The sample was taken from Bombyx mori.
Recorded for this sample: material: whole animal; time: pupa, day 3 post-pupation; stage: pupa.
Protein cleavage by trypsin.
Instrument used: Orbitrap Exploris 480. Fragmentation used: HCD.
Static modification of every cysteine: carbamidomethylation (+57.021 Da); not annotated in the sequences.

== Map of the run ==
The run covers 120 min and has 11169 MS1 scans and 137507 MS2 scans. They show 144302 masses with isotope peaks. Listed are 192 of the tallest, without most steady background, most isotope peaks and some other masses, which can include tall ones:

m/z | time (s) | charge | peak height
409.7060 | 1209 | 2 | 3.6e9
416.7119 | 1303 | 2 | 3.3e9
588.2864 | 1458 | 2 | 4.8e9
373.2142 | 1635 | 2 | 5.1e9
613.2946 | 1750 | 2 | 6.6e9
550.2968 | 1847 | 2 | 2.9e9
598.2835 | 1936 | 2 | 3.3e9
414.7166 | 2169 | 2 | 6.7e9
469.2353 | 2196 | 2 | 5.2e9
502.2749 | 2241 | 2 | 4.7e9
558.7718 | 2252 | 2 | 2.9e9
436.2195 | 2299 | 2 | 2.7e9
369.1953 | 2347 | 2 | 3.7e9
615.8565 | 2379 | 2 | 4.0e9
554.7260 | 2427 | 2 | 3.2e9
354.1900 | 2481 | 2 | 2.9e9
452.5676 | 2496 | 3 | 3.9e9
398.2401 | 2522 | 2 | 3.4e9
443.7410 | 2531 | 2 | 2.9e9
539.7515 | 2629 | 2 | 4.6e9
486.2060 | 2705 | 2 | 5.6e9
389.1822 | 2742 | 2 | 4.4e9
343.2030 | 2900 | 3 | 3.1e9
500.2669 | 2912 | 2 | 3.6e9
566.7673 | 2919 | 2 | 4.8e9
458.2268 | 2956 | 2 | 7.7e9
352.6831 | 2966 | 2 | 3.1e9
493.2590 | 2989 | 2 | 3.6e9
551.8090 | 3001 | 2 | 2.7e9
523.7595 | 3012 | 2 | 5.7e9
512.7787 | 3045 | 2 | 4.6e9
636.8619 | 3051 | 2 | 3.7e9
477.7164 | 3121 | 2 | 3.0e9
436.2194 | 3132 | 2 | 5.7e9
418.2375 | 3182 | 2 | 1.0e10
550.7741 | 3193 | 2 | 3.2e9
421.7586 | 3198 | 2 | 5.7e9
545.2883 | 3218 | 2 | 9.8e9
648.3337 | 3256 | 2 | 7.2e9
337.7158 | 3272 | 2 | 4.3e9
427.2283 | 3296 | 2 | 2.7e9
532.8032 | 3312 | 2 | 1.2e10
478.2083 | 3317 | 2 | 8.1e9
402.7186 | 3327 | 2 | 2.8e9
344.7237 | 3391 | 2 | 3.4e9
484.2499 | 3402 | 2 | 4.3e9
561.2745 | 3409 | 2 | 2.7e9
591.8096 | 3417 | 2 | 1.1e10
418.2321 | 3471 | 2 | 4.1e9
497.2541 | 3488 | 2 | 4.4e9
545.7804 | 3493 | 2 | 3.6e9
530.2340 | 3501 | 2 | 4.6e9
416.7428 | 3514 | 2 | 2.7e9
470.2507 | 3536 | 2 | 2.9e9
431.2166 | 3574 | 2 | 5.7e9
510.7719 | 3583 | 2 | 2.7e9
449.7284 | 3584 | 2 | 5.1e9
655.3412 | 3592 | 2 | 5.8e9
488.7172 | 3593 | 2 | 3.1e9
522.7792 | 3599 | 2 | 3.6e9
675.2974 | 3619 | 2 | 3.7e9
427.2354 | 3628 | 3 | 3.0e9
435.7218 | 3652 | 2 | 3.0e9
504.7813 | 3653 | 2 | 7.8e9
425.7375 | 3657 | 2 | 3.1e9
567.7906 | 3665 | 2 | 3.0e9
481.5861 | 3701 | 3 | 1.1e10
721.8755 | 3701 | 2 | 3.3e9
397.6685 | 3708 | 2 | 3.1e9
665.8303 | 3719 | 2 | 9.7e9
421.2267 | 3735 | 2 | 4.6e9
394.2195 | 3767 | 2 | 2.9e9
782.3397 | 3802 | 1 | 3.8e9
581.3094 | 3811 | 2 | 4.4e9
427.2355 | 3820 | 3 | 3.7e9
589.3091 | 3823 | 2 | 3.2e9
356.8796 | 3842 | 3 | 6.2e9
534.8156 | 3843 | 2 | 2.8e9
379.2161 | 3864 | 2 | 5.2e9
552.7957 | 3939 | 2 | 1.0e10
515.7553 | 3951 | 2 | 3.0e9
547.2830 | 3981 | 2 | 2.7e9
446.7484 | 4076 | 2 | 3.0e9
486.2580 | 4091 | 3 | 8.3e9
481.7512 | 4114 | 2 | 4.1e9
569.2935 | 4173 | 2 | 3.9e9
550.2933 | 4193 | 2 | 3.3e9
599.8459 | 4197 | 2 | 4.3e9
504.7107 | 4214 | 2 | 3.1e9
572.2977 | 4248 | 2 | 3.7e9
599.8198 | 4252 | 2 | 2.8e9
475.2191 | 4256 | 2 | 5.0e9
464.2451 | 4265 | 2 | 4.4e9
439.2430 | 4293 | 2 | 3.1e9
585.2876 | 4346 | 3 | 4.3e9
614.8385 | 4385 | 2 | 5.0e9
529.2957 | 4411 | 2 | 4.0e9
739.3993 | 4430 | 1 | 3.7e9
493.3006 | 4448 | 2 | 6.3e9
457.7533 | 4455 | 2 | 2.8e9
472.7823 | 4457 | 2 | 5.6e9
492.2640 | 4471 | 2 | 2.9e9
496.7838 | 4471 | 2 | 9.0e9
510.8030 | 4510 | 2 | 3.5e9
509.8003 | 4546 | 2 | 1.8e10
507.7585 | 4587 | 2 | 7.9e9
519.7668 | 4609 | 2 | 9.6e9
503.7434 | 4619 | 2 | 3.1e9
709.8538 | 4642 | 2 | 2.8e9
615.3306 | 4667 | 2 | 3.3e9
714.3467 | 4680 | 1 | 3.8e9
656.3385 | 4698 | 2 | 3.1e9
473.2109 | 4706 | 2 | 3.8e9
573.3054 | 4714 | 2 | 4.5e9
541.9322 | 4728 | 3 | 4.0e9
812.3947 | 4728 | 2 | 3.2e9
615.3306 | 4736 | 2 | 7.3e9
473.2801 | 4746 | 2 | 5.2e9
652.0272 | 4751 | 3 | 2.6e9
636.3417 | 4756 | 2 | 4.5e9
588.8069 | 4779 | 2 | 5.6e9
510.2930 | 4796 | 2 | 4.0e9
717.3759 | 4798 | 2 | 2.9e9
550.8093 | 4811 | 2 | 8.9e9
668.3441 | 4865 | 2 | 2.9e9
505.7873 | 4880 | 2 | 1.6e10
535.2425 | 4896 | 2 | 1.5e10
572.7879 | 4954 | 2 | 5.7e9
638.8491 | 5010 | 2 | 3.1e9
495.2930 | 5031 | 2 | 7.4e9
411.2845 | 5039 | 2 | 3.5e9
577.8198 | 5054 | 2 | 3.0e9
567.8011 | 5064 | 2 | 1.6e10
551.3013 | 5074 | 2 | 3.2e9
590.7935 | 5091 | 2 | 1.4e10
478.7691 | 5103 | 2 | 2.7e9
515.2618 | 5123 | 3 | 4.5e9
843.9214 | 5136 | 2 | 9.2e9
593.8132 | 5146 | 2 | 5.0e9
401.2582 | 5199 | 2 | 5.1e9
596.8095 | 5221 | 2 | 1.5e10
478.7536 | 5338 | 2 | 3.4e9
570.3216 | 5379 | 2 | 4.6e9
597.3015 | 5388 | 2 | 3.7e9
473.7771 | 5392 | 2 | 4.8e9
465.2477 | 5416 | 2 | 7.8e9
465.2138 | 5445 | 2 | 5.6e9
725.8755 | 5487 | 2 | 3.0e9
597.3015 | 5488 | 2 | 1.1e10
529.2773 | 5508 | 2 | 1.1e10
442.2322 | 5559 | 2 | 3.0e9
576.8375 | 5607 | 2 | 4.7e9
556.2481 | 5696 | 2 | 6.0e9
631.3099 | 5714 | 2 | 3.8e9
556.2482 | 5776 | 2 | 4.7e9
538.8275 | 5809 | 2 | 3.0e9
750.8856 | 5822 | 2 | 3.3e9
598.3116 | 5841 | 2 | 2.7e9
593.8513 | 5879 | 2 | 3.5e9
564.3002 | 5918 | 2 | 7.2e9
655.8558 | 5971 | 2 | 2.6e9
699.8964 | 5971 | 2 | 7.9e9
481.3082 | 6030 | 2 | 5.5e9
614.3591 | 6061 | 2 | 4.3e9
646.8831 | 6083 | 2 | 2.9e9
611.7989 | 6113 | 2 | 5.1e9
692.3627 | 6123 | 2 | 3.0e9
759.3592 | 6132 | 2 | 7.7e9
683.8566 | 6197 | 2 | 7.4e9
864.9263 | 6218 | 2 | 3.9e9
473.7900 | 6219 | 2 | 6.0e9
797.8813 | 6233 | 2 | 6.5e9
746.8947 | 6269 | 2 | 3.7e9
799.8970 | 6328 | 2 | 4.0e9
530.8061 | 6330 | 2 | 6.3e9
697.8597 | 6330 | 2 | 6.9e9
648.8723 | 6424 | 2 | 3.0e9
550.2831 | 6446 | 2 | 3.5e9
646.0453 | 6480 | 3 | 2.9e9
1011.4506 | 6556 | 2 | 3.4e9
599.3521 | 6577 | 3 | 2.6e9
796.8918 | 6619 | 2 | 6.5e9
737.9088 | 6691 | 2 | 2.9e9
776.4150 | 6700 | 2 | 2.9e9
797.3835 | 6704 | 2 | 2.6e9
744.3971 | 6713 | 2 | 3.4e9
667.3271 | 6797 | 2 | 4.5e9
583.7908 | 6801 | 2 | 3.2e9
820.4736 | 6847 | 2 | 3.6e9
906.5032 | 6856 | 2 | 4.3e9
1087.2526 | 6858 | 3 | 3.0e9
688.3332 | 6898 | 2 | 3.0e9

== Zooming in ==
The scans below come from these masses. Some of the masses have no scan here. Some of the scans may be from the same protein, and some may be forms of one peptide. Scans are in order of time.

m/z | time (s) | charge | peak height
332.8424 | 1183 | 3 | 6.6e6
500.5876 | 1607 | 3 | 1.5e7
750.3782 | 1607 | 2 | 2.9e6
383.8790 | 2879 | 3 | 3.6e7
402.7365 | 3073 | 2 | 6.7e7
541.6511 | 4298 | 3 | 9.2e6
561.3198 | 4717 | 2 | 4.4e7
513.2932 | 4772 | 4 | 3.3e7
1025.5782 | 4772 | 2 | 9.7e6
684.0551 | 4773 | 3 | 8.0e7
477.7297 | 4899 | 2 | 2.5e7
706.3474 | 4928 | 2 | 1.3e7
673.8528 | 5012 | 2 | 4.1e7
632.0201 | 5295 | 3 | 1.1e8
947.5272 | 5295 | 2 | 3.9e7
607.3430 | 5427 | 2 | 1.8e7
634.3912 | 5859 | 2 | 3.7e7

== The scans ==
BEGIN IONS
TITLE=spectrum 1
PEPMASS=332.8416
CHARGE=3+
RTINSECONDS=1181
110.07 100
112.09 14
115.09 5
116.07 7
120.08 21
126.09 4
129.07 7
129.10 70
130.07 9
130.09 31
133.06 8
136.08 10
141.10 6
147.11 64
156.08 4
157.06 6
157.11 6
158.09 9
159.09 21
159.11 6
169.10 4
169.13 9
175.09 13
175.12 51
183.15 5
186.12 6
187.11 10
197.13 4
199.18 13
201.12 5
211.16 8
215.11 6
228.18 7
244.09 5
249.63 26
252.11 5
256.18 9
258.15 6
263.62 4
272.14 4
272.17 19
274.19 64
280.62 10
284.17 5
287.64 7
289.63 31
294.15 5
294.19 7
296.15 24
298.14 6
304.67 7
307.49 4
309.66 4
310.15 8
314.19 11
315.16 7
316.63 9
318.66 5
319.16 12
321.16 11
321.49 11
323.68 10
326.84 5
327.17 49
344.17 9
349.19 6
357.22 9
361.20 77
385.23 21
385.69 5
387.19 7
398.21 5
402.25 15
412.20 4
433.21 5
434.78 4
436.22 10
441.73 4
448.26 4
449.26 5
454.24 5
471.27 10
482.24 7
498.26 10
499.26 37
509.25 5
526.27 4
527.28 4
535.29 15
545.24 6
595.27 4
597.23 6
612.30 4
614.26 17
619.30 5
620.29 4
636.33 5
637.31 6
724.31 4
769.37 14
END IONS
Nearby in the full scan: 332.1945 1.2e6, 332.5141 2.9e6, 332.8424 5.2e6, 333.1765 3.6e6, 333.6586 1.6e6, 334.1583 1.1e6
Best candidate: RVENHWR, probability 0.99
Source protein: protein-synthesizing GTPase (eIF2g, Q684K3)
Marked peaks:
- 175.12: y1
- 361.20: y2
- 498.26: y3
- 249.63: y3 2+
- 612.30: y4
- 256.18: b2
- 499.26: b4
- 636.33: b5
- 318.66: b5 2+
- 157.11: y1-H2O
- 158.09: y1-NH3
- 344.17: y2-NH3
- 595.27: y4-NH3
- 298.14: y4-NH3 2+
- 724.31: y5-NH3
- 412.20: y6-NH3 2+
- 120.08: b2-NH3 2+
- 482.24: b4-NH3
- 619.30: b5-NH3
- 309.66: b5-H2O 2+
- 310.15: b5-NH3 2+
- 228.18: a2
- 357.22: a3
- 471.27: a4
- 326.84: parent-H2O 3+
- 327.17: parent-NH3 3+
- 110.07: Imm-H
- 112.09: Imm-R-NH3
- 159.09: Imm-W

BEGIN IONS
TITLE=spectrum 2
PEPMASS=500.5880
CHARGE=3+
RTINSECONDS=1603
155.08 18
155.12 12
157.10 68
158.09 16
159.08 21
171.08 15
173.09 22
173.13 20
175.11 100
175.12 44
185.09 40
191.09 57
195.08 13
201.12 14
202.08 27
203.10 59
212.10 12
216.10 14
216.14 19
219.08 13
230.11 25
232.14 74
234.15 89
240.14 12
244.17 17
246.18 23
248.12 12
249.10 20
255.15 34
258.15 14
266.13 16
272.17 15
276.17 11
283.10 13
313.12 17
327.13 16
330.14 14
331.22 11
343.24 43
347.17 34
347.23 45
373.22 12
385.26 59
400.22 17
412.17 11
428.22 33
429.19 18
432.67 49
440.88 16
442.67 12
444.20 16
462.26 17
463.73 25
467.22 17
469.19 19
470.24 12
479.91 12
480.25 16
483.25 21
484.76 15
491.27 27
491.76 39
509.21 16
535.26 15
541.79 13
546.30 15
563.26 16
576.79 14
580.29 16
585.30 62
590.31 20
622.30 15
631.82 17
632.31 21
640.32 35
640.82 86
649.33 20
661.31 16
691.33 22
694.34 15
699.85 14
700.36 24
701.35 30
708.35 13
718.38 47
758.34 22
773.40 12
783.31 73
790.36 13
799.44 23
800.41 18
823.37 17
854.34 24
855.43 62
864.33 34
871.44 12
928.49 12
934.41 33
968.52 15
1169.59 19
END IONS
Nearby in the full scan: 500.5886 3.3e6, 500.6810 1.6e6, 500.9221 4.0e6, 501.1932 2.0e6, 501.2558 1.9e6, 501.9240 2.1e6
Best candidate: TTQSNLHQQDLSK, probability 0.99
Source protein: protein-synthesizing GTPase (eIF2g, Q684K3)
Marked peaks:
- 234.15: y2
- 347.23: y3
- 462.26: y4
- 590.31: y5
- 718.38: y6
- 855.43: y7
- 428.22: y7 2+
- 968.52: y8
- 484.76: y8 2+
- 541.79: y9 2+
- 1169.59: y10
- 585.30: y10 2+
- 649.33: y11 2+
- 699.85: y12 2+
- 203.10: b2
- 216.14: y2-H2O
- 700.36: y6-H2O
- 701.35: y6-NH3
- 576.79: y10-NH3 2+
- 640.32: y11-H2O 2+
- 640.82: y11-NH3 2+
- 185.09: b2-H2O
- 175.11: a2
- 330.14: QSN internal
- 509.21: HQQD internal

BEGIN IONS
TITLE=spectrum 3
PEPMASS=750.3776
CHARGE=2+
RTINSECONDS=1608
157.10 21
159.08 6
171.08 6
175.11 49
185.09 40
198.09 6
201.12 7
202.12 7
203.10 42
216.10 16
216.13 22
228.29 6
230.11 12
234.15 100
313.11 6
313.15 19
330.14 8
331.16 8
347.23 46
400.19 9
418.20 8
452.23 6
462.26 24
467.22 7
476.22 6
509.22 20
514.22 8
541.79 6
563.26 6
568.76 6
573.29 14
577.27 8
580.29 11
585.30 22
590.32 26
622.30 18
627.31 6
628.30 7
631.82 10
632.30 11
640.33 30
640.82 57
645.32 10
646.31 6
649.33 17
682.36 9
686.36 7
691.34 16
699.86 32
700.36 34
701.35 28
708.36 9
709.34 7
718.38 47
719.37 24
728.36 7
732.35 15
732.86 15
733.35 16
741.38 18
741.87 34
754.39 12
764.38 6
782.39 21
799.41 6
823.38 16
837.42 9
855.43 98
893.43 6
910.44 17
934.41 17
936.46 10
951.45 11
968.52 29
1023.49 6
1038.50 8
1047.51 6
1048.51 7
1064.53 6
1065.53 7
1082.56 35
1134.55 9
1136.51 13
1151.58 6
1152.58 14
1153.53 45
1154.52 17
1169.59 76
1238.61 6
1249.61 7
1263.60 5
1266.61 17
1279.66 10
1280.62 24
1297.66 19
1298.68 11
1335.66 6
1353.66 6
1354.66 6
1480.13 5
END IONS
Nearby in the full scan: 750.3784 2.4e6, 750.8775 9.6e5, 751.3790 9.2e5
Same neutral mass as scan 2, in a different charge state and at about the same time. The peaks in common include scan 2's y6, y7, y8, y9 2+, y10, y10 2+, y11 2+ and y12 2+.
Best candidate: TTQSNLHQQDLSK, probability 0.99
Source protein: protein-synthesizing GTPase (eIF2g, Q684K3)
Marked peaks:
- 234.15: y2
- 347.23: y3
- 462.26: y4
- 590.32: y5
- 718.38: y6
- 855.43: y7
- 968.52: y8
- 1082.56: y9
- 541.79: y9 2+
- 1169.59: y10
- 585.30: y10 2+
- 1297.66: y11
- 649.33: y11 2+
- 699.86: y12 2+
- 203.10: b2
- 331.16: b3
- 418.20: b4
- 645.32: b6
- 782.39: b7
- 910.44: b8
- 1038.50: b9
- 1153.53: b10
- 577.27: b10 2+
- 1266.61: b11
- 1353.66: b12
- 216.13: y2-H2O
- 573.29: y5-NH3
- 700.36: y6-H2O
- 701.35: y6-NH3
- 837.42: y7-H2O
- 1065.53: y9-NH3
- 1151.58: y10-H2O
- 1152.58: y10-NH3
- 1279.66: y11-H2O
- 1280.62: y11-NH3
- 640.33: y11-H2O 2+
- 640.82: y11-NH3 2+
- 691.34: y12-NH3 2+
- 185.09: b2-H2O
- 313.15: b3-H2O
- 400.19: b4-H2O
- 514.22: b5-H2O
- 627.31: b6-H2O
- 628.30: b6-NH3
- 764.38: b7-H2O
- 1136.51: b10-NH3
- 175.11: a2
- 754.39: a7
- 741.38: parent-H2O 2+
- 741.87: parent-NH3 2+
- 198.09: QS-H2O internal
- 201.12: LS internal
- 202.12: TQ-CO internal
- 216.10: QS internal
- 230.11: TQ internal
- 330.14: QSN internal
- 452.23: SNLH internal
- 509.22: HQQD internal
- 1354.66: b12 isotope

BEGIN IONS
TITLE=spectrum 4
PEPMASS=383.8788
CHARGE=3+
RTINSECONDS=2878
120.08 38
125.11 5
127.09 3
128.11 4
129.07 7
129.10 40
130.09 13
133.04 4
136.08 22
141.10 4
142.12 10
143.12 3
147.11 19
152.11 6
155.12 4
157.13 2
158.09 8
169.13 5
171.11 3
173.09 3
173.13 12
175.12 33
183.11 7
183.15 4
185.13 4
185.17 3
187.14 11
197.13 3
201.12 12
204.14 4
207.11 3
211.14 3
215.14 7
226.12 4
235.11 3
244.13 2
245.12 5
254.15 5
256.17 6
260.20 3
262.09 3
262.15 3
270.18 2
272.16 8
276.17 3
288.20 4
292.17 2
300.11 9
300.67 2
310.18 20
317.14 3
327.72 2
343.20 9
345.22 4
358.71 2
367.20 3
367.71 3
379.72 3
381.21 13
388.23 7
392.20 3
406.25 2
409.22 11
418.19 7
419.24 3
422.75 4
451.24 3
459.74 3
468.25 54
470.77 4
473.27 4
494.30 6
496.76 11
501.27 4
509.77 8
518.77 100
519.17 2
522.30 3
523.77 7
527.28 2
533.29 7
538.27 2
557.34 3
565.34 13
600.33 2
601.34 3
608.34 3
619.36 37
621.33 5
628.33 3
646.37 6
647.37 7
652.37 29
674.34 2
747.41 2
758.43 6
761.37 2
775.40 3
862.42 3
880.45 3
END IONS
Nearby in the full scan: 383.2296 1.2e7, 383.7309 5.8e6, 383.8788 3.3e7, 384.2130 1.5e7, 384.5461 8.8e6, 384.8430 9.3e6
Best candidate: LTCRPIFSR, probability 0.99
Source protein: protein-synthesizing GTPase (eIF2g, Q684K3)
Marked peaks:
- 175.12: y1
- 262.15: y2
- 409.22: y3
- 522.30: y4
- 619.36: y5
- 388.23: y6 2+
- 468.25: y7 2+
- 518.77: y8 2+
- 215.14: b2
- 628.33: b5
- 158.09: y1-NH3
- 245.12: y2-NH3
- 392.20: y3-NH3
- 601.34: y5-H2O
- 758.43: y6-NH3
- 379.72: y6-NH3 2+
- 459.74: y7-NH3 2+
- 509.77: y8-H2O 2+
- 197.13: b2-H2O
- 187.14: a2
- 600.33: a5
- 183.15: PI-CO internal
- 207.11: FS-CO internal
- 211.14: PI internal
- 235.11: FS internal
- 262.09: TC internal
- 317.14: CR internal
- 418.19: TCR internal
- 527.28: CRPI internal
- 120.08: Imm-F
- 133.04: Imm-C(cam)

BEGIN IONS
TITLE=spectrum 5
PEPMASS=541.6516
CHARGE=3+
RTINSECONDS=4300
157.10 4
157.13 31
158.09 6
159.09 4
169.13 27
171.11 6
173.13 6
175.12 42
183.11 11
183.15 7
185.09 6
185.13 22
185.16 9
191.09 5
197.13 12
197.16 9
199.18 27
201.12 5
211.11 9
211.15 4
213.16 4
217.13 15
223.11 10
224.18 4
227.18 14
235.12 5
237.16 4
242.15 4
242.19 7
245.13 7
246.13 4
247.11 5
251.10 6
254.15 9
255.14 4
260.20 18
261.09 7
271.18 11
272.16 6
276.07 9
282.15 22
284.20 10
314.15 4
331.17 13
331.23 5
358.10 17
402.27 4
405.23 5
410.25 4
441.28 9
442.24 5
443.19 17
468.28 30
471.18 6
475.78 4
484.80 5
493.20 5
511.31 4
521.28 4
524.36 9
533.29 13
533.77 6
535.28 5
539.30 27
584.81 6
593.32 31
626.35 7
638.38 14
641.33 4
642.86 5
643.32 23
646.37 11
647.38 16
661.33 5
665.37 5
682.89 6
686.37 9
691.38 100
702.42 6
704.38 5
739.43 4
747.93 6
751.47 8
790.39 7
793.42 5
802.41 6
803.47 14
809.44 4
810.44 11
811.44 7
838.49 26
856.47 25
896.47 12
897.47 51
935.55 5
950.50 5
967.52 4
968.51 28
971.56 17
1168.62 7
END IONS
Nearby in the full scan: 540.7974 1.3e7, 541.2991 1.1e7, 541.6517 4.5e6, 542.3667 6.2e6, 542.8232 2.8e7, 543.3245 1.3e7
Best candidate: KIPVPLRDFTSPPR, probability 0.90
Source protein: protein-synthesizing GTPase (eIF2g, Q684K3)
Marked peaks:
- 175.12: y1
- 704.38: y6
- 593.32: y10 2+
- 642.86: y11 2+
- 691.38: y12 2+
- 747.93: y13 2+
- 242.19: b2
- 158.09: y1-NH3
- 539.30: y5-H2O
- 686.37: y6-H2O
- 1168.62: y10-NH3
- 584.81: y10-NH3 2+
- 224.18: b2-H2O
- 211.15: b4-NH3 2+
- 282.15: SPP internal
Looks chimeric with: IASYIQVMR [z=2] - b2 185.13, b3 272.16, y3 405.23, y4 533.29, y5 646.37, y6 809.44, y7 896.47

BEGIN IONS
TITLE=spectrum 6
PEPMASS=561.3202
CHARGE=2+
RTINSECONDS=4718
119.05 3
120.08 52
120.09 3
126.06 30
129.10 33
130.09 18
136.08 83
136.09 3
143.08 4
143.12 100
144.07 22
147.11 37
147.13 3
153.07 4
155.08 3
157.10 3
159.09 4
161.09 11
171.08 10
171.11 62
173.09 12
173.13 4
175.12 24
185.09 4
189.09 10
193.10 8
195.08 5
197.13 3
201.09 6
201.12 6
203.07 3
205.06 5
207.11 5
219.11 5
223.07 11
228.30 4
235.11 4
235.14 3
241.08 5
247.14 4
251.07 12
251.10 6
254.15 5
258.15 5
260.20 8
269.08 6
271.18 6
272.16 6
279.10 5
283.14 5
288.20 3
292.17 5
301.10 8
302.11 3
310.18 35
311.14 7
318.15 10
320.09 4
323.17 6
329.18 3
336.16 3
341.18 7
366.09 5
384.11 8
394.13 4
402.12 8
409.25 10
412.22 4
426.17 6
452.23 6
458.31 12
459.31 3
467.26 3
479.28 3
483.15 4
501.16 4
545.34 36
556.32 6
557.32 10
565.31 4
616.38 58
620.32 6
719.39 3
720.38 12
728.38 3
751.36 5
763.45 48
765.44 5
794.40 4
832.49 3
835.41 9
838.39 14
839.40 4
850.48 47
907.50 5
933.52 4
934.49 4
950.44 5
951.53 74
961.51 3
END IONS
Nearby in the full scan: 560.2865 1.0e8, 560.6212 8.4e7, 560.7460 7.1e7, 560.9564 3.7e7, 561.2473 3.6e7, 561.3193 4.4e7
Best candidate: AVTSFASGIIR, probability 0.99
Source protein: NAD-dependent epimerase/dehydratase domain-containing protein (101740633, A0A8R2AJM4)
Marked peaks:
- 175.12: y1
- 288.20: y2
- 458.31: y4
- 545.34: y5
- 616.38: y6
- 763.45: y7
- 850.48: y8
- 951.53: y9
- 171.11: b2
- 272.16: b3
- 271.18: y2-NH3
- 933.52: y9-H2O
- 467.26: y9-H2O 2+
- 254.15: b3-H2O
- 341.18: b4-H2O
- 143.12: a2
- 161.09: TS-CO internal
- 171.08: TS-H2O internal
- 173.13: VT-CO internal
- 189.09: TS internal
- 201.12: VT internal
- 207.11: SF-CO internal
- 219.11: FA internal
- 235.11: SF internal
- 258.15: SGI internal
- 318.15: TSF-H2O internal
- 329.18: ASGI internal
- 336.16: TSF internal
- 120.08: Imm-F

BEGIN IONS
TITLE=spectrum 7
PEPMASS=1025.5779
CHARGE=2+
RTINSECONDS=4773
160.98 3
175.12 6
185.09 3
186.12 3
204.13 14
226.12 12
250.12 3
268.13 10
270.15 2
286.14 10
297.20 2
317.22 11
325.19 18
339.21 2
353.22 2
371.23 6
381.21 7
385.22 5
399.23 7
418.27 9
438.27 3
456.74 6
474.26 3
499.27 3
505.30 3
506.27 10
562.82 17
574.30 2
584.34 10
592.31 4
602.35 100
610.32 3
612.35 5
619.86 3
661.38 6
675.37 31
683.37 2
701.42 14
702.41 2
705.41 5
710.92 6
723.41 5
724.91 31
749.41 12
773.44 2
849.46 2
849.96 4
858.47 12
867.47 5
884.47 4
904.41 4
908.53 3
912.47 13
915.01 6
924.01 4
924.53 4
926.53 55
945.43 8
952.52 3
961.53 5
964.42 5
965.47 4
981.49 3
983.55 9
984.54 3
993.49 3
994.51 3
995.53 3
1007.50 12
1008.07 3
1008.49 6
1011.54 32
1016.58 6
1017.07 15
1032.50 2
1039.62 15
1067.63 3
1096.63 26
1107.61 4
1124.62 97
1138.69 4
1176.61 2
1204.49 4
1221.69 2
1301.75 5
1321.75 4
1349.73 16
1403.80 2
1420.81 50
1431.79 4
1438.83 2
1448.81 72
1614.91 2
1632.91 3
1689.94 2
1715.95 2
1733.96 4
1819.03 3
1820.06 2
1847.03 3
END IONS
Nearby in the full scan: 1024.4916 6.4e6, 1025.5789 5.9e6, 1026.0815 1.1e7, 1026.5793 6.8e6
Best candidate: RVENLHYVLPQVPSTIGK, probability 0.99
Source protein: Salivary secreted peptide (A0A8R2API8)
Marked peaks:
- 204.13: y2
- 317.22: y3
- 418.27: y4
- 505.30: y5
- 602.35: y6
- 701.42: y7
- 926.53: y9
- 1039.62: y10
- 1138.69: y11
- 1301.75: y12
- 385.22: b3
- 499.27: b4
- 612.35: b5
- 749.41: b6
- 912.47: b7
- 1011.54: b8
- 1124.62: b9
- 562.82: b9 2+
- 1221.69: b10
- 1349.73: b11
- 675.37: b11 2+
- 1448.81: b12
- 724.91: b12 2+
- 867.47: b15 2+
- 1847.03: b16
- 924.01: b16 2+
- 952.52: b17 2+
- 186.12: y2-H2O
- 584.34: y6-H2O
- 908.53: y9-H2O
- 1420.81: y13-H2O
- 994.51: b8-NH3
- 1107.61: b9-NH3
- 1431.79: b12-NH3
- 858.47: b15-H2O 2+
- 915.01: b16-H2O 2+
- 884.47: a7
- 1096.63: a9
- 1819.03: a16
- 1016.58: parent-H2O 2+
- 1017.07: parent-NH3 2+
- 185.09: PS internal
- 226.12: PQ internal
- 268.13: PST-H2O internal
- 286.14: PST internal
- 325.19: PQV internal
- 339.21: LPQ internal
- 399.23: PSTI internal
- 438.27: VLPQ internal
- 610.32: PQVPST internal

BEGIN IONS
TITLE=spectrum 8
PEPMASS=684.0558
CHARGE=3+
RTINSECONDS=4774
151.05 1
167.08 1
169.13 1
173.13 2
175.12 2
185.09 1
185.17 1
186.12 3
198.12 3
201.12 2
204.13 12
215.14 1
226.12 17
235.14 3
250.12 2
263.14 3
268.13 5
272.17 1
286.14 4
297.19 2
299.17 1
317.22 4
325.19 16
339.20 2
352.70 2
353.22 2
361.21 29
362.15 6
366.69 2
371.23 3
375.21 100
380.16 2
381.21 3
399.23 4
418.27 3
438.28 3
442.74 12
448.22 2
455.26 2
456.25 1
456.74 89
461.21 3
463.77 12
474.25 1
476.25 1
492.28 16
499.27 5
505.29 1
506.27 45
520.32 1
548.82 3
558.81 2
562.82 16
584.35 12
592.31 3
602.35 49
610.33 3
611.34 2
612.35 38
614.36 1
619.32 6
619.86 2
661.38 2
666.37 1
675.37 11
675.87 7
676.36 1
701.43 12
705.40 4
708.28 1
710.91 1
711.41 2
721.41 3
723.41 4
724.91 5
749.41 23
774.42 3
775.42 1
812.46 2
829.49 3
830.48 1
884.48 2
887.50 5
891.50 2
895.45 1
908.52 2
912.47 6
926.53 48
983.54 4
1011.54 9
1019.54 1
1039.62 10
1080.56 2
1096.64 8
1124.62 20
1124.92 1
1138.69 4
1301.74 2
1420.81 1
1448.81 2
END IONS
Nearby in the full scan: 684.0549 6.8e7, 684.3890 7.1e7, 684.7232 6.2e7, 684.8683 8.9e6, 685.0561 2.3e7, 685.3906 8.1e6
The same neutral mass as scan 7, in a different charge state and at about the same time. The peaks in common include scan 7's y4, y5, y6, y7, y9, y10, y11 and y12.
Best candidate: RVENLHYVLPQVPSTIGK, probability 0.99
Source protein: Salivary secreted peptide (A0A8R2API8)
Marked peaks:
- 204.13: y2
- 317.22: y3
- 418.27: y4
- 505.29: y5
- 602.35: y6
- 701.43: y7
- 829.49: y8
- 926.53: y9
- 463.77: y9 2+
- 1039.62: y10
- 520.32: y10 2+
- 1138.69: y11
- 1301.74: y12
- 499.27: b4
- 612.35: b5
- 749.41: b6
- 375.21: b6 2+
- 912.47: b7
- 456.74: b7 2+
- 1011.54: b8
- 506.27: b8 2+
- 1124.62: b9
- 562.82: b9 2+
- 611.34: b10 2+
- 675.37: b11 2+
- 1448.81: b12
- 724.91: b12 2+
- 186.12: y2-H2O
- 201.12: y4-NH3 2+
- 812.46: y8-NH3
- 908.52: y9-H2O
- 455.26: y9-NH3 2+
- 1420.81: y13-H2O
- 710.91: y13-H2O 2+
- 366.69: b6-NH3 2+
- 895.45: b7-NH3
- 448.22: b7-NH3 2+
- 666.37: b11-H2O 2+
- 584.35: a5
- 721.41: a6
- 884.48: a7
- 983.54: a8
- 1096.64: a9
- 167.08: PS-H2O internal
- 185.09: PS internal
- 198.12: PQ-CO internal
- 215.14: TI internal
- 226.12: PQ internal
- 235.14: YV-CO internal
- 263.14: YV internal
- 268.13: PST-H2O internal
- 286.14: PST internal
- 325.19: PQV internal
- 339.20: LPQ internal
- 399.23: PSTI internal
- 438.28: VLPQ internal
- 456.25: VENL internal
- 610.33: PQVPST internal
- 711.41: y13-H2O 2+ isotope

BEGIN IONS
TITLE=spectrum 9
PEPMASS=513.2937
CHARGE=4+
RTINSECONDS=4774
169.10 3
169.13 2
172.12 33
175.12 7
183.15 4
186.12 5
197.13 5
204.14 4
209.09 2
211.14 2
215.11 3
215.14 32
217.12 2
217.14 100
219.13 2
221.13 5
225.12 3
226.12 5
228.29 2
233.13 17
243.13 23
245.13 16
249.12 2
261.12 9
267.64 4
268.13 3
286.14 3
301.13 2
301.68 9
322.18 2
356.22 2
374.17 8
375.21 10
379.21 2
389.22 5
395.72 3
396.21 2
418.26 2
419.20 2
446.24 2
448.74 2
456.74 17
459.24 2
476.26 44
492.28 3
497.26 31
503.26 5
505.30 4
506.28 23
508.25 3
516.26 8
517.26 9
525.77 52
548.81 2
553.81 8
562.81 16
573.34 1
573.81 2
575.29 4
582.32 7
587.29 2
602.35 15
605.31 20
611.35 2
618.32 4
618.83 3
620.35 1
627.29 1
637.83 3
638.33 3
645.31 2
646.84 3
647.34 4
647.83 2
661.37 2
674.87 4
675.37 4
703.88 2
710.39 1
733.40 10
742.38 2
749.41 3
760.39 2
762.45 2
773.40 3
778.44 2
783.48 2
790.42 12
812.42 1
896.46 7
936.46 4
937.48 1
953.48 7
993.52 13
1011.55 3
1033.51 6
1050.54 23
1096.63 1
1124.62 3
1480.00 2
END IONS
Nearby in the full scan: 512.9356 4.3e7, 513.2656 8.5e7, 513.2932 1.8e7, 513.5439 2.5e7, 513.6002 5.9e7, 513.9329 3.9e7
The same neutral mass as scan 8, in a different charge state and at about the same time. Shared peaks include scan 8's b9, b9 2+, b10 2+, b11 2+, y2, y4, y5 and y6.
Best candidate: RVENLHYVLPQVPSTIGK, probability 0.99
Source protein: Salivary secreted peptide (A0A8R2API8)
Marked peaks:
- 204.14: y2
- 418.26: y4
- 505.30: y5
- 602.35: y6
- 301.68: y6 2+
- 749.41: b6
- 375.21: b6 2+
- 456.74: b7 2+
- 506.28: b8 2+
- 1124.62: b9
- 562.81: b9 2+
- 611.35: b10 2+
- 675.37: b11 2+
- 186.12: y2-H2O
- 993.52: b8-H2O
- 497.26: b8-H2O 2+
- 553.81: b9-H2O 2+
- 1096.63: a9
- 268.13: PST-H2O internal
- 286.14: PST internal

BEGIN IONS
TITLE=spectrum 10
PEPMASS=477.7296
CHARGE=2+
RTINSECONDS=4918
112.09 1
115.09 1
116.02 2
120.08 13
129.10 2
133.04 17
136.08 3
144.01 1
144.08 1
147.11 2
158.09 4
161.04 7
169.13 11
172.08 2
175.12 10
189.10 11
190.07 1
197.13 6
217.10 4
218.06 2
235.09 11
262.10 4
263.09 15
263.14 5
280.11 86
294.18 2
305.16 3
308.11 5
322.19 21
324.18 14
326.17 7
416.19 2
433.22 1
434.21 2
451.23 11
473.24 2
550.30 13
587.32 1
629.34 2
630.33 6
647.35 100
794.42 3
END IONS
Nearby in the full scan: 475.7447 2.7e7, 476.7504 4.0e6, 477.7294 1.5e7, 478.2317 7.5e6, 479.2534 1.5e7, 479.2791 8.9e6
Best candidate: CFPDLFR, probability 0.99
Source protein: acylaminoacyl-peptidase (101747101, A0A8R2M341)
Marked peaks:
- 175.12: y1
- 322.19: y2
- 550.30: y4
- 647.35: y5
- 324.18: y5 2+
- 794.42: y6
- 308.11: b2
- 158.09: y1-NH3
- 305.16: y2-NH3
- 629.34: y5-H2O
- 630.33: y5-NH3
- 133.04: a1
- 280.11: a2
- 326.17: PDL internal
- 473.24: FPDL internal
- 112.09: Imm-R-NH3
- 120.08: Imm-F

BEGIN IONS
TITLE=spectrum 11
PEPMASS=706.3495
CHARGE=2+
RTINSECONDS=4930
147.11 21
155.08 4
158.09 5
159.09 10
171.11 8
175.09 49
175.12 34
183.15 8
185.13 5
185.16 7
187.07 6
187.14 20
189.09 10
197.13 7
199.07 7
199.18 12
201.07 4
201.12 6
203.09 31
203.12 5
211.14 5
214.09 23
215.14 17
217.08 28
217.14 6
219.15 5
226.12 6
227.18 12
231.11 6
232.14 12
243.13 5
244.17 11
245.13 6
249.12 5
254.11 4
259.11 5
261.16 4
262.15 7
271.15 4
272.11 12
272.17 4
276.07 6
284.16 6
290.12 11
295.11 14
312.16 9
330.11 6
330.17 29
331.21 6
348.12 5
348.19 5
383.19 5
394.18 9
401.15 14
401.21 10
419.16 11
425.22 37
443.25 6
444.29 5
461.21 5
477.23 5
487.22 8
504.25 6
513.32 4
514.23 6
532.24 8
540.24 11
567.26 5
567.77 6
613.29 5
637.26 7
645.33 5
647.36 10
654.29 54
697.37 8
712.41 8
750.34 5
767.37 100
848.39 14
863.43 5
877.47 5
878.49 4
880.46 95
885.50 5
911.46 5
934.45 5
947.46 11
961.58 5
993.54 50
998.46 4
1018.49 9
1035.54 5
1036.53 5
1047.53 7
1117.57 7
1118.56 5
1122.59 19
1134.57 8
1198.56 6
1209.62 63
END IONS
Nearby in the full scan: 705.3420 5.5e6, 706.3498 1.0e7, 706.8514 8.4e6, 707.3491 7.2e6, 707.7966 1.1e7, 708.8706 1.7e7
Best candidate: AMSELLINDYSR, probability 0.99
Source protein: NAD-dependent epimerase/dehydratase domain-containing protein (101740633, A0A8R2AJM4)
Marked peaks:
- 175.12: y1
- 262.15: y2
- 425.22: y3
- 540.24: y4
- 654.29: y5
- 767.37: y6
- 880.46: y7
- 993.54: y8
- 1122.59: y9
- 1209.62: y10
- 203.09: b2
- 290.12: b3
- 419.16: b4
- 532.24: b5
- 645.33: b6
- 158.09: y1-NH3
- 245.13: y2-NH3
- 637.26: y5-NH3
- 750.34: y6-NH3
- 863.43: y7-NH3
- 272.11: b3-H2O
- 401.15: b4-H2O
- 514.23: b5-H2O
- 175.09: a2
- 504.25: a5
- 189.09: SE-CO internal
- 199.07: SE-H2O internal
- 199.18: LL-CO internal
- 215.14: EL-CO internal
- 217.08: SE internal
- 227.18: LL internal
- 243.13: EL internal
- 312.16: SEL-H2O internal
- 330.11: MSE-H2O internal
- 330.17: SEL internal
- 348.12: MSE internal
- 443.25: SELL internal
- 461.21: MSEL internal

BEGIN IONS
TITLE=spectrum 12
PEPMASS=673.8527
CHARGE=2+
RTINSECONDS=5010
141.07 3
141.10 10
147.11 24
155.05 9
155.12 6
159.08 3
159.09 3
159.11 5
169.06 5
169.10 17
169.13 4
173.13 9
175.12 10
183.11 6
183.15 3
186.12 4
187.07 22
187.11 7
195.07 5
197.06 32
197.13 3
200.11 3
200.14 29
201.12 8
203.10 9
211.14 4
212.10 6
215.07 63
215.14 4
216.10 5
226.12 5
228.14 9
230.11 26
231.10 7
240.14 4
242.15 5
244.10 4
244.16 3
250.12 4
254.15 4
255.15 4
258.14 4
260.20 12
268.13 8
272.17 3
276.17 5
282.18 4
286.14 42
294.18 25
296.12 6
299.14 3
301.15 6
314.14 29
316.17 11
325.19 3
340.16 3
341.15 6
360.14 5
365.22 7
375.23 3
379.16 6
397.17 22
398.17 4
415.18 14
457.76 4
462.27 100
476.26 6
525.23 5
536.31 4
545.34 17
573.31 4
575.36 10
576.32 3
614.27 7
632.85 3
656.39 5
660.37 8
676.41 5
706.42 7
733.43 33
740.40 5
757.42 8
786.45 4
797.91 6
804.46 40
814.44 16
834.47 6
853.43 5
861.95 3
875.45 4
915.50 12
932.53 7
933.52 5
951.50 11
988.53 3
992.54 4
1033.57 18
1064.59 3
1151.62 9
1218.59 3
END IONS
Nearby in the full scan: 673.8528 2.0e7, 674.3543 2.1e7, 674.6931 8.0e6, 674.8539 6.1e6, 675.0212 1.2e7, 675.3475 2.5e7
Best candidate: unassigned

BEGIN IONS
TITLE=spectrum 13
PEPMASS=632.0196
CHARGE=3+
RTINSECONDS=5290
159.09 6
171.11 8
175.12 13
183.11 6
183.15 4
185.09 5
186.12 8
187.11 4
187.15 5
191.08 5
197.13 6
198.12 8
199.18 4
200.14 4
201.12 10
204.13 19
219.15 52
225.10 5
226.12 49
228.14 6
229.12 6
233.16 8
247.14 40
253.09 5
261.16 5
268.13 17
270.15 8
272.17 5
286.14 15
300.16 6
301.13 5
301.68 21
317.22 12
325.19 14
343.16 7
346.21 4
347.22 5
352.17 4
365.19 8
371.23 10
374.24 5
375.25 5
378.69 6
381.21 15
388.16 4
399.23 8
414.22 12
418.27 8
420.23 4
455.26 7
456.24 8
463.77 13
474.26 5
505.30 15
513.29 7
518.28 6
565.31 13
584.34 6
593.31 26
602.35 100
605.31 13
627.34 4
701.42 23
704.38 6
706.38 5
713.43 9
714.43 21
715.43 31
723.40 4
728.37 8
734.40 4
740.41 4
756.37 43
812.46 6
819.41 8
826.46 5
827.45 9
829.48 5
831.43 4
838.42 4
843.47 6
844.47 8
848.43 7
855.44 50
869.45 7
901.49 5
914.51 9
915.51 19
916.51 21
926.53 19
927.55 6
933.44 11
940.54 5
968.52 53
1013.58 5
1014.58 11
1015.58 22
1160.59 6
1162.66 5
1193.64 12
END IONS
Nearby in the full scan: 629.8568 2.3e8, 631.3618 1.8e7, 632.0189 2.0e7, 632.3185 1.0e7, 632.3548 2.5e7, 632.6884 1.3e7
Against scan 7, the neutral mass is about 156.10 Da lighter. The peaks in common include scan 7's y2, y3, y4, y5, y6, y7 and y9. Shifted by that mass: that scan's b3 to 229.12 (b2 here), b4 to 343.16 (b3 here), b5 to 456.24 (b4 here), b6 to 593.31 (b5 here), b7 to 756.37 (b6 here).
Best candidate: VENLHYVLPQVPSTIGK, probability 0.99
Source protein: Salivary secreted peptide (A0A8R2API8)
Marked peaks:
- 204.13: y2
- 317.22: y3
- 418.27: y4
- 505.30: y5
- 602.35: y6
- 301.68: y6 2+
- 701.42: y7
- 829.48: y8
- 926.53: y9
- 463.77: y9 2+
- 229.12: b2
- 343.16: b3
- 456.24: b4
- 593.31: b5
- 756.37: b6
- 378.69: b6 2+
- 855.44: b7
- 968.52: b8
- 1193.64: b10
- 186.12: y2-H2O
- 187.11: y2-NH3
- 584.34: y6-H2O
- 812.46: y8-NH3
- 455.26: y9-NH3 2+
- 201.12: a2
- 565.31: a5
- 728.37: a6
- 827.45: a7
- 171.11: IG internal
- 185.09: PS internal
- 197.13: VP internal
- 198.12: PQ-CO internal
- 200.14: NL-CO internal
- 226.12: PQ internal
- 228.14: NL internal
- 268.13: PST-H2O internal
- 286.14: PST internal
- 301.13: HY internal
- 325.19: PQV internal
- 365.19: NLH internal
- 399.23: PSTI internal

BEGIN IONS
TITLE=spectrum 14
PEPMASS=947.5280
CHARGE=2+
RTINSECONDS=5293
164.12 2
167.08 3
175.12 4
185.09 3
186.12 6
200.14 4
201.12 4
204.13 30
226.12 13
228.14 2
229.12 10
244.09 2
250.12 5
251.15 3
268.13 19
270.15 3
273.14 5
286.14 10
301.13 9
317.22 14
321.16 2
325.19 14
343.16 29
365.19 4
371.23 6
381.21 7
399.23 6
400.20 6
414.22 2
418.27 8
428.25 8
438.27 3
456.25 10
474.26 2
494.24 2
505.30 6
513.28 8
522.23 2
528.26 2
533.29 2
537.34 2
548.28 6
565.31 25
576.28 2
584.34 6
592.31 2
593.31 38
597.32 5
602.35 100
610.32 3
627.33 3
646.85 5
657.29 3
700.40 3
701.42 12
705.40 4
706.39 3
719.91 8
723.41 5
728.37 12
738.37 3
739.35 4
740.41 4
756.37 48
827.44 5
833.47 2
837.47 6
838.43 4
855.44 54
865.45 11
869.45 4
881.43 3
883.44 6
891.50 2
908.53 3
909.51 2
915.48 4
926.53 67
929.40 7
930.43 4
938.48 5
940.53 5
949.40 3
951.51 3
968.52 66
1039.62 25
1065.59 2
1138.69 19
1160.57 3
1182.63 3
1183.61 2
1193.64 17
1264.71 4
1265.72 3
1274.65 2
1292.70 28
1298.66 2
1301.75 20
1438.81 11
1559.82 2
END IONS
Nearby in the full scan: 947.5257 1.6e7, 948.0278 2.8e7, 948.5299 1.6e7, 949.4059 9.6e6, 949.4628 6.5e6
The same neutral mass as scan 13, in a different charge state and at about the same time. The peaks in common include scan 13's b10, y2, y3, y4, y5, y6, y7 and y9.
Best candidate: VENLHYVLPQVPSTIGK, probability 0.99
Source protein: Salivary secreted peptide (A0A8R2API8)
Marked peaks:
- 204.13: y2
- 317.22: y3
- 418.27: y4
- 505.30: y5
- 602.35: y6
- 701.42: y7
- 926.53: y9
- 1039.62: y10
- 1138.69: y11
- 1301.75: y12
- 1438.81: y13
- 719.91: y13 2+
- 833.47: y15 2+
- 229.12: b2
- 343.16: b3
- 456.25: b4
- 593.31: b5
- 756.37: b6
- 855.44: b7
- 968.52: b8
- 533.29: b9 2+
- 1193.64: b10
- 597.32: b10 2+
- 1292.70: b11
- 646.85: b11 2+
- 186.12: y2-H2O
- 584.34: y6-H2O
- 908.53: y9-H2O
- 909.51: y9-NH3
- 576.28: b5-NH3
- 1559.82: b14-H2O
- 201.12: a2
- 428.25: a4
- 565.31: a5
- 728.37: a6
- 827.44: a7
- 940.53: a8
- 1264.71: a11
- 167.08: PS-H2O internal
- 185.09: PS internal
- 200.14: NL-CO internal
- 226.12: PQ internal
- 228.14: NL internal
- 244.09: EN internal
- 251.15: LH internal
- 268.13: PST-H2O internal
- 273.14: HY-CO internal
- 286.14: PST internal
- 301.13: HY internal
- 325.19: PQV internal
- 365.19: NLH internal
- 399.23: PSTI internal
- 400.20: HYV internal
- 438.27: VLPQ internal
- 494.24: ENLH internal
- 513.28: LHYV internal
- 528.26: NLHY internal
- 610.32: PQVPST internal

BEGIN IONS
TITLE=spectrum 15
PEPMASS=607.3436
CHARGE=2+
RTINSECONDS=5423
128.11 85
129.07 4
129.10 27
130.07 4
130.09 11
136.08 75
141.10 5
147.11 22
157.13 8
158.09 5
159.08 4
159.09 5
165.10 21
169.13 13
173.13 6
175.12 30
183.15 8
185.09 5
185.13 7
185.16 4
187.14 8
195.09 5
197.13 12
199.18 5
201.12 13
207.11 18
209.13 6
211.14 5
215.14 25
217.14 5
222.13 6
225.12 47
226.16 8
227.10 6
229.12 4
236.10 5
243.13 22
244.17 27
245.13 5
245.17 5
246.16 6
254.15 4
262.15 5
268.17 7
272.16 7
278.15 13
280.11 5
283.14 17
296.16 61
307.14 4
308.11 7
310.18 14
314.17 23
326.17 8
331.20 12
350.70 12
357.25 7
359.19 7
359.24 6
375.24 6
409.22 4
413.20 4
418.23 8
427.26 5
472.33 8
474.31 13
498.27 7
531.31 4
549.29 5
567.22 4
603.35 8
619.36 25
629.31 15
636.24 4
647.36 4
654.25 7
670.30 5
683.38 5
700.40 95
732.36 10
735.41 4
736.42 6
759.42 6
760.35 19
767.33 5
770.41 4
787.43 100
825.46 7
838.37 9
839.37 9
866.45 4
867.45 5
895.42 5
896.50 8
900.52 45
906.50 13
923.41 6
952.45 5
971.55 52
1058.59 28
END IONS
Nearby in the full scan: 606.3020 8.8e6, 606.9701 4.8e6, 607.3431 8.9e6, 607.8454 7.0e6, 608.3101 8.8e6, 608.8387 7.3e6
Best candidate: [Acetyl]-LSALSPEVISR, probability 0.85 / something unlisted, probability 0.15
Source protein: protein-synthesizing GTPase (eIF2g, Q684K3)
Marked peaks:
- 175.12: y1
- 262.15: y2
- 375.24: y3
- 474.31: y4
- 603.35: y5
- 700.40: y6
- 350.70: y6 2+
- 787.43: y7
- 900.52: y8
- 971.55: y9
- 1058.59: y10
- 243.13: b2
- 314.17: b3
- 427.26: b4
- 158.09: y1-NH3
- 683.38: y6-NH3
- 770.41: y7-NH3
- 225.12: b2-H2O
- 296.16: b3-H2O
- 128.11: a1
- 215.14: a2
- 157.13: AL-CO internal
- 159.08: SA internal
- 173.13: LS-CO internal
- 185.09: SP internal
- 185.13: AL internal
- 201.12: LS internal
- 227.10: PE internal
- 254.15: SAL-H2O internal
- 272.16: SAL internal
- 326.17: PEV internal
- 359.19: SALS internal
- 413.20: SPEV internal

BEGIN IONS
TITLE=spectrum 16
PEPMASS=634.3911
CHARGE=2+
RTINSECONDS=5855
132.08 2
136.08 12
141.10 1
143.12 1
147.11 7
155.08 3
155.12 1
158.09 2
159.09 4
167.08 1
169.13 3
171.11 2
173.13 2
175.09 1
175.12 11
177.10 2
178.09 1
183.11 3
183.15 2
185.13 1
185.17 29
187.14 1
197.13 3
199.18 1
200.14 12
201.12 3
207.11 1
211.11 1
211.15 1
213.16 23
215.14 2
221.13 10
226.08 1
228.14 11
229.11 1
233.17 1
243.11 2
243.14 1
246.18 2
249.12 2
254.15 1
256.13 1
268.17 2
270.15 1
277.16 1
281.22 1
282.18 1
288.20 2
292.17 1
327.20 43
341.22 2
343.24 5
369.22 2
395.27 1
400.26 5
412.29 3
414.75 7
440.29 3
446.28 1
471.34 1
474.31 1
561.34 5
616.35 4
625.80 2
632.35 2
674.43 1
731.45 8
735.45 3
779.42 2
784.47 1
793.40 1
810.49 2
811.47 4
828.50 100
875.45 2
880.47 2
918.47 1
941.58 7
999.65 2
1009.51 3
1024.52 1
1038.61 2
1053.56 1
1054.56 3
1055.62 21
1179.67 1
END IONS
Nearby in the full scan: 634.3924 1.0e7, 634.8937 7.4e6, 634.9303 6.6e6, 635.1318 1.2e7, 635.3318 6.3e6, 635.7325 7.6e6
Best candidate: VINLPGISVTVR, probability 0.99
Source protein: NAD-dependent epimerase/dehydratase domain-containing protein (101740633, A0A8R2AJM4)
Marked peaks:
- 175.12: y1
- 474.31: y4
- 561.34: y5
- 674.43: y6
- 731.45: y7
- 828.50: y8
- 414.75: y8 2+
- 941.58: y9
- 1055.62: y10
- 213.16: b2
- 327.20: b3
- 440.29: b4
- 158.09: y1-NH3
- 810.49: y8-H2O
- 811.47: y8-NH3
- 1038.61: y10-NH3
- 185.17: a2
- 412.29: a4
- 143.12: GI-CO internal
- 155.08: PG internal
- 171.11: GI internal
- 173.13: IS-CO internal
- 183.11: IS-H2O internal
- 183.15: LP-CO internal
- 200.14: IN-CO internal
- 201.12: IS internal
- 211.15: LP internal
- 228.14: IN internal
- 268.17: LPG internal
- 341.22: INL internal

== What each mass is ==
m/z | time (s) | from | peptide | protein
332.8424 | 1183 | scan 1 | RVENHWR | eIF2g
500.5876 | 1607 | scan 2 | TTQSNLHQQDLSK | eIF2g
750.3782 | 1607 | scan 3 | TTQSNLHQQDLSK | eIF2g
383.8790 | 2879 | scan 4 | LTCRPIFSR | eIF2g
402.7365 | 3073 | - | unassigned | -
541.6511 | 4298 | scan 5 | KIPVPLRDFTSPPR | eIF2g
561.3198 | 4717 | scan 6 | AVTSFASGIIR | NAD-dependent epimerase/dehydratase domain-containing protein (A0A8R2AJM4)
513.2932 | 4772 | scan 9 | RVENLHYVLPQVPSTIGK | Salivary secreted peptide (A0A8R2API8)
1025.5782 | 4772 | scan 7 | RVENLHYVLPQVPSTIGK | Salivary secreted peptide (A0A8R2API8)
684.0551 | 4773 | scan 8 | RVENLHYVLPQVPSTIGK | Salivary secreted peptide (A0A8R2API8)
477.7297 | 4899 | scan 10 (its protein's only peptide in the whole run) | CFPDLFR | acylaminoacyl-peptidase (A0A8R2M341) (rests on one peptide)
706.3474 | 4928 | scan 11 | AMSELLINDYSR | NAD-dependent epimerase/dehydratase domain-containing protein (A0A8R2AJM4)
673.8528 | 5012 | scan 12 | unassigned | -
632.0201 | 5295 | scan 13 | VENLHYVLPQVPSTIGK | Salivary secreted peptide (A0A8R2API8)
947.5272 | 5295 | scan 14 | VENLHYVLPQVPSTIGK | Salivary secreted peptide (A0A8R2API8)
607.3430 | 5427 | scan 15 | [Acetyl]-LSALSPEVISR | eIF2g
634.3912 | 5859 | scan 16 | VINLPGISVTVR | NAD-dependent epimerase/dehydratase domain-containing protein (A0A8R2AJM4)

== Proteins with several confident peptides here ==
- Scans 1, 2, 3, 4, 5 and 15: 5 peptides of protein-synthesizing GTPase (eIF2g, Q684K3). These scans cover residues 8-20, 26-36, 240-253, 307-315 and 444-450 of its 468 residues.
- Scans 6, 11 and 16: 3 peptides of NAD-dependent epimerase/dehydratase domain-containing protein (101740633, A0A8R2AJM4). These scans cover residues 148-159, 183-193 and 239-250 of its 322 residues.
- Scans 7, 8, 9, 13 and 14: 2 peptides of Salivary secreted peptide (A0A8R2API8). These scans cover residues 47-64 of its 113 residues.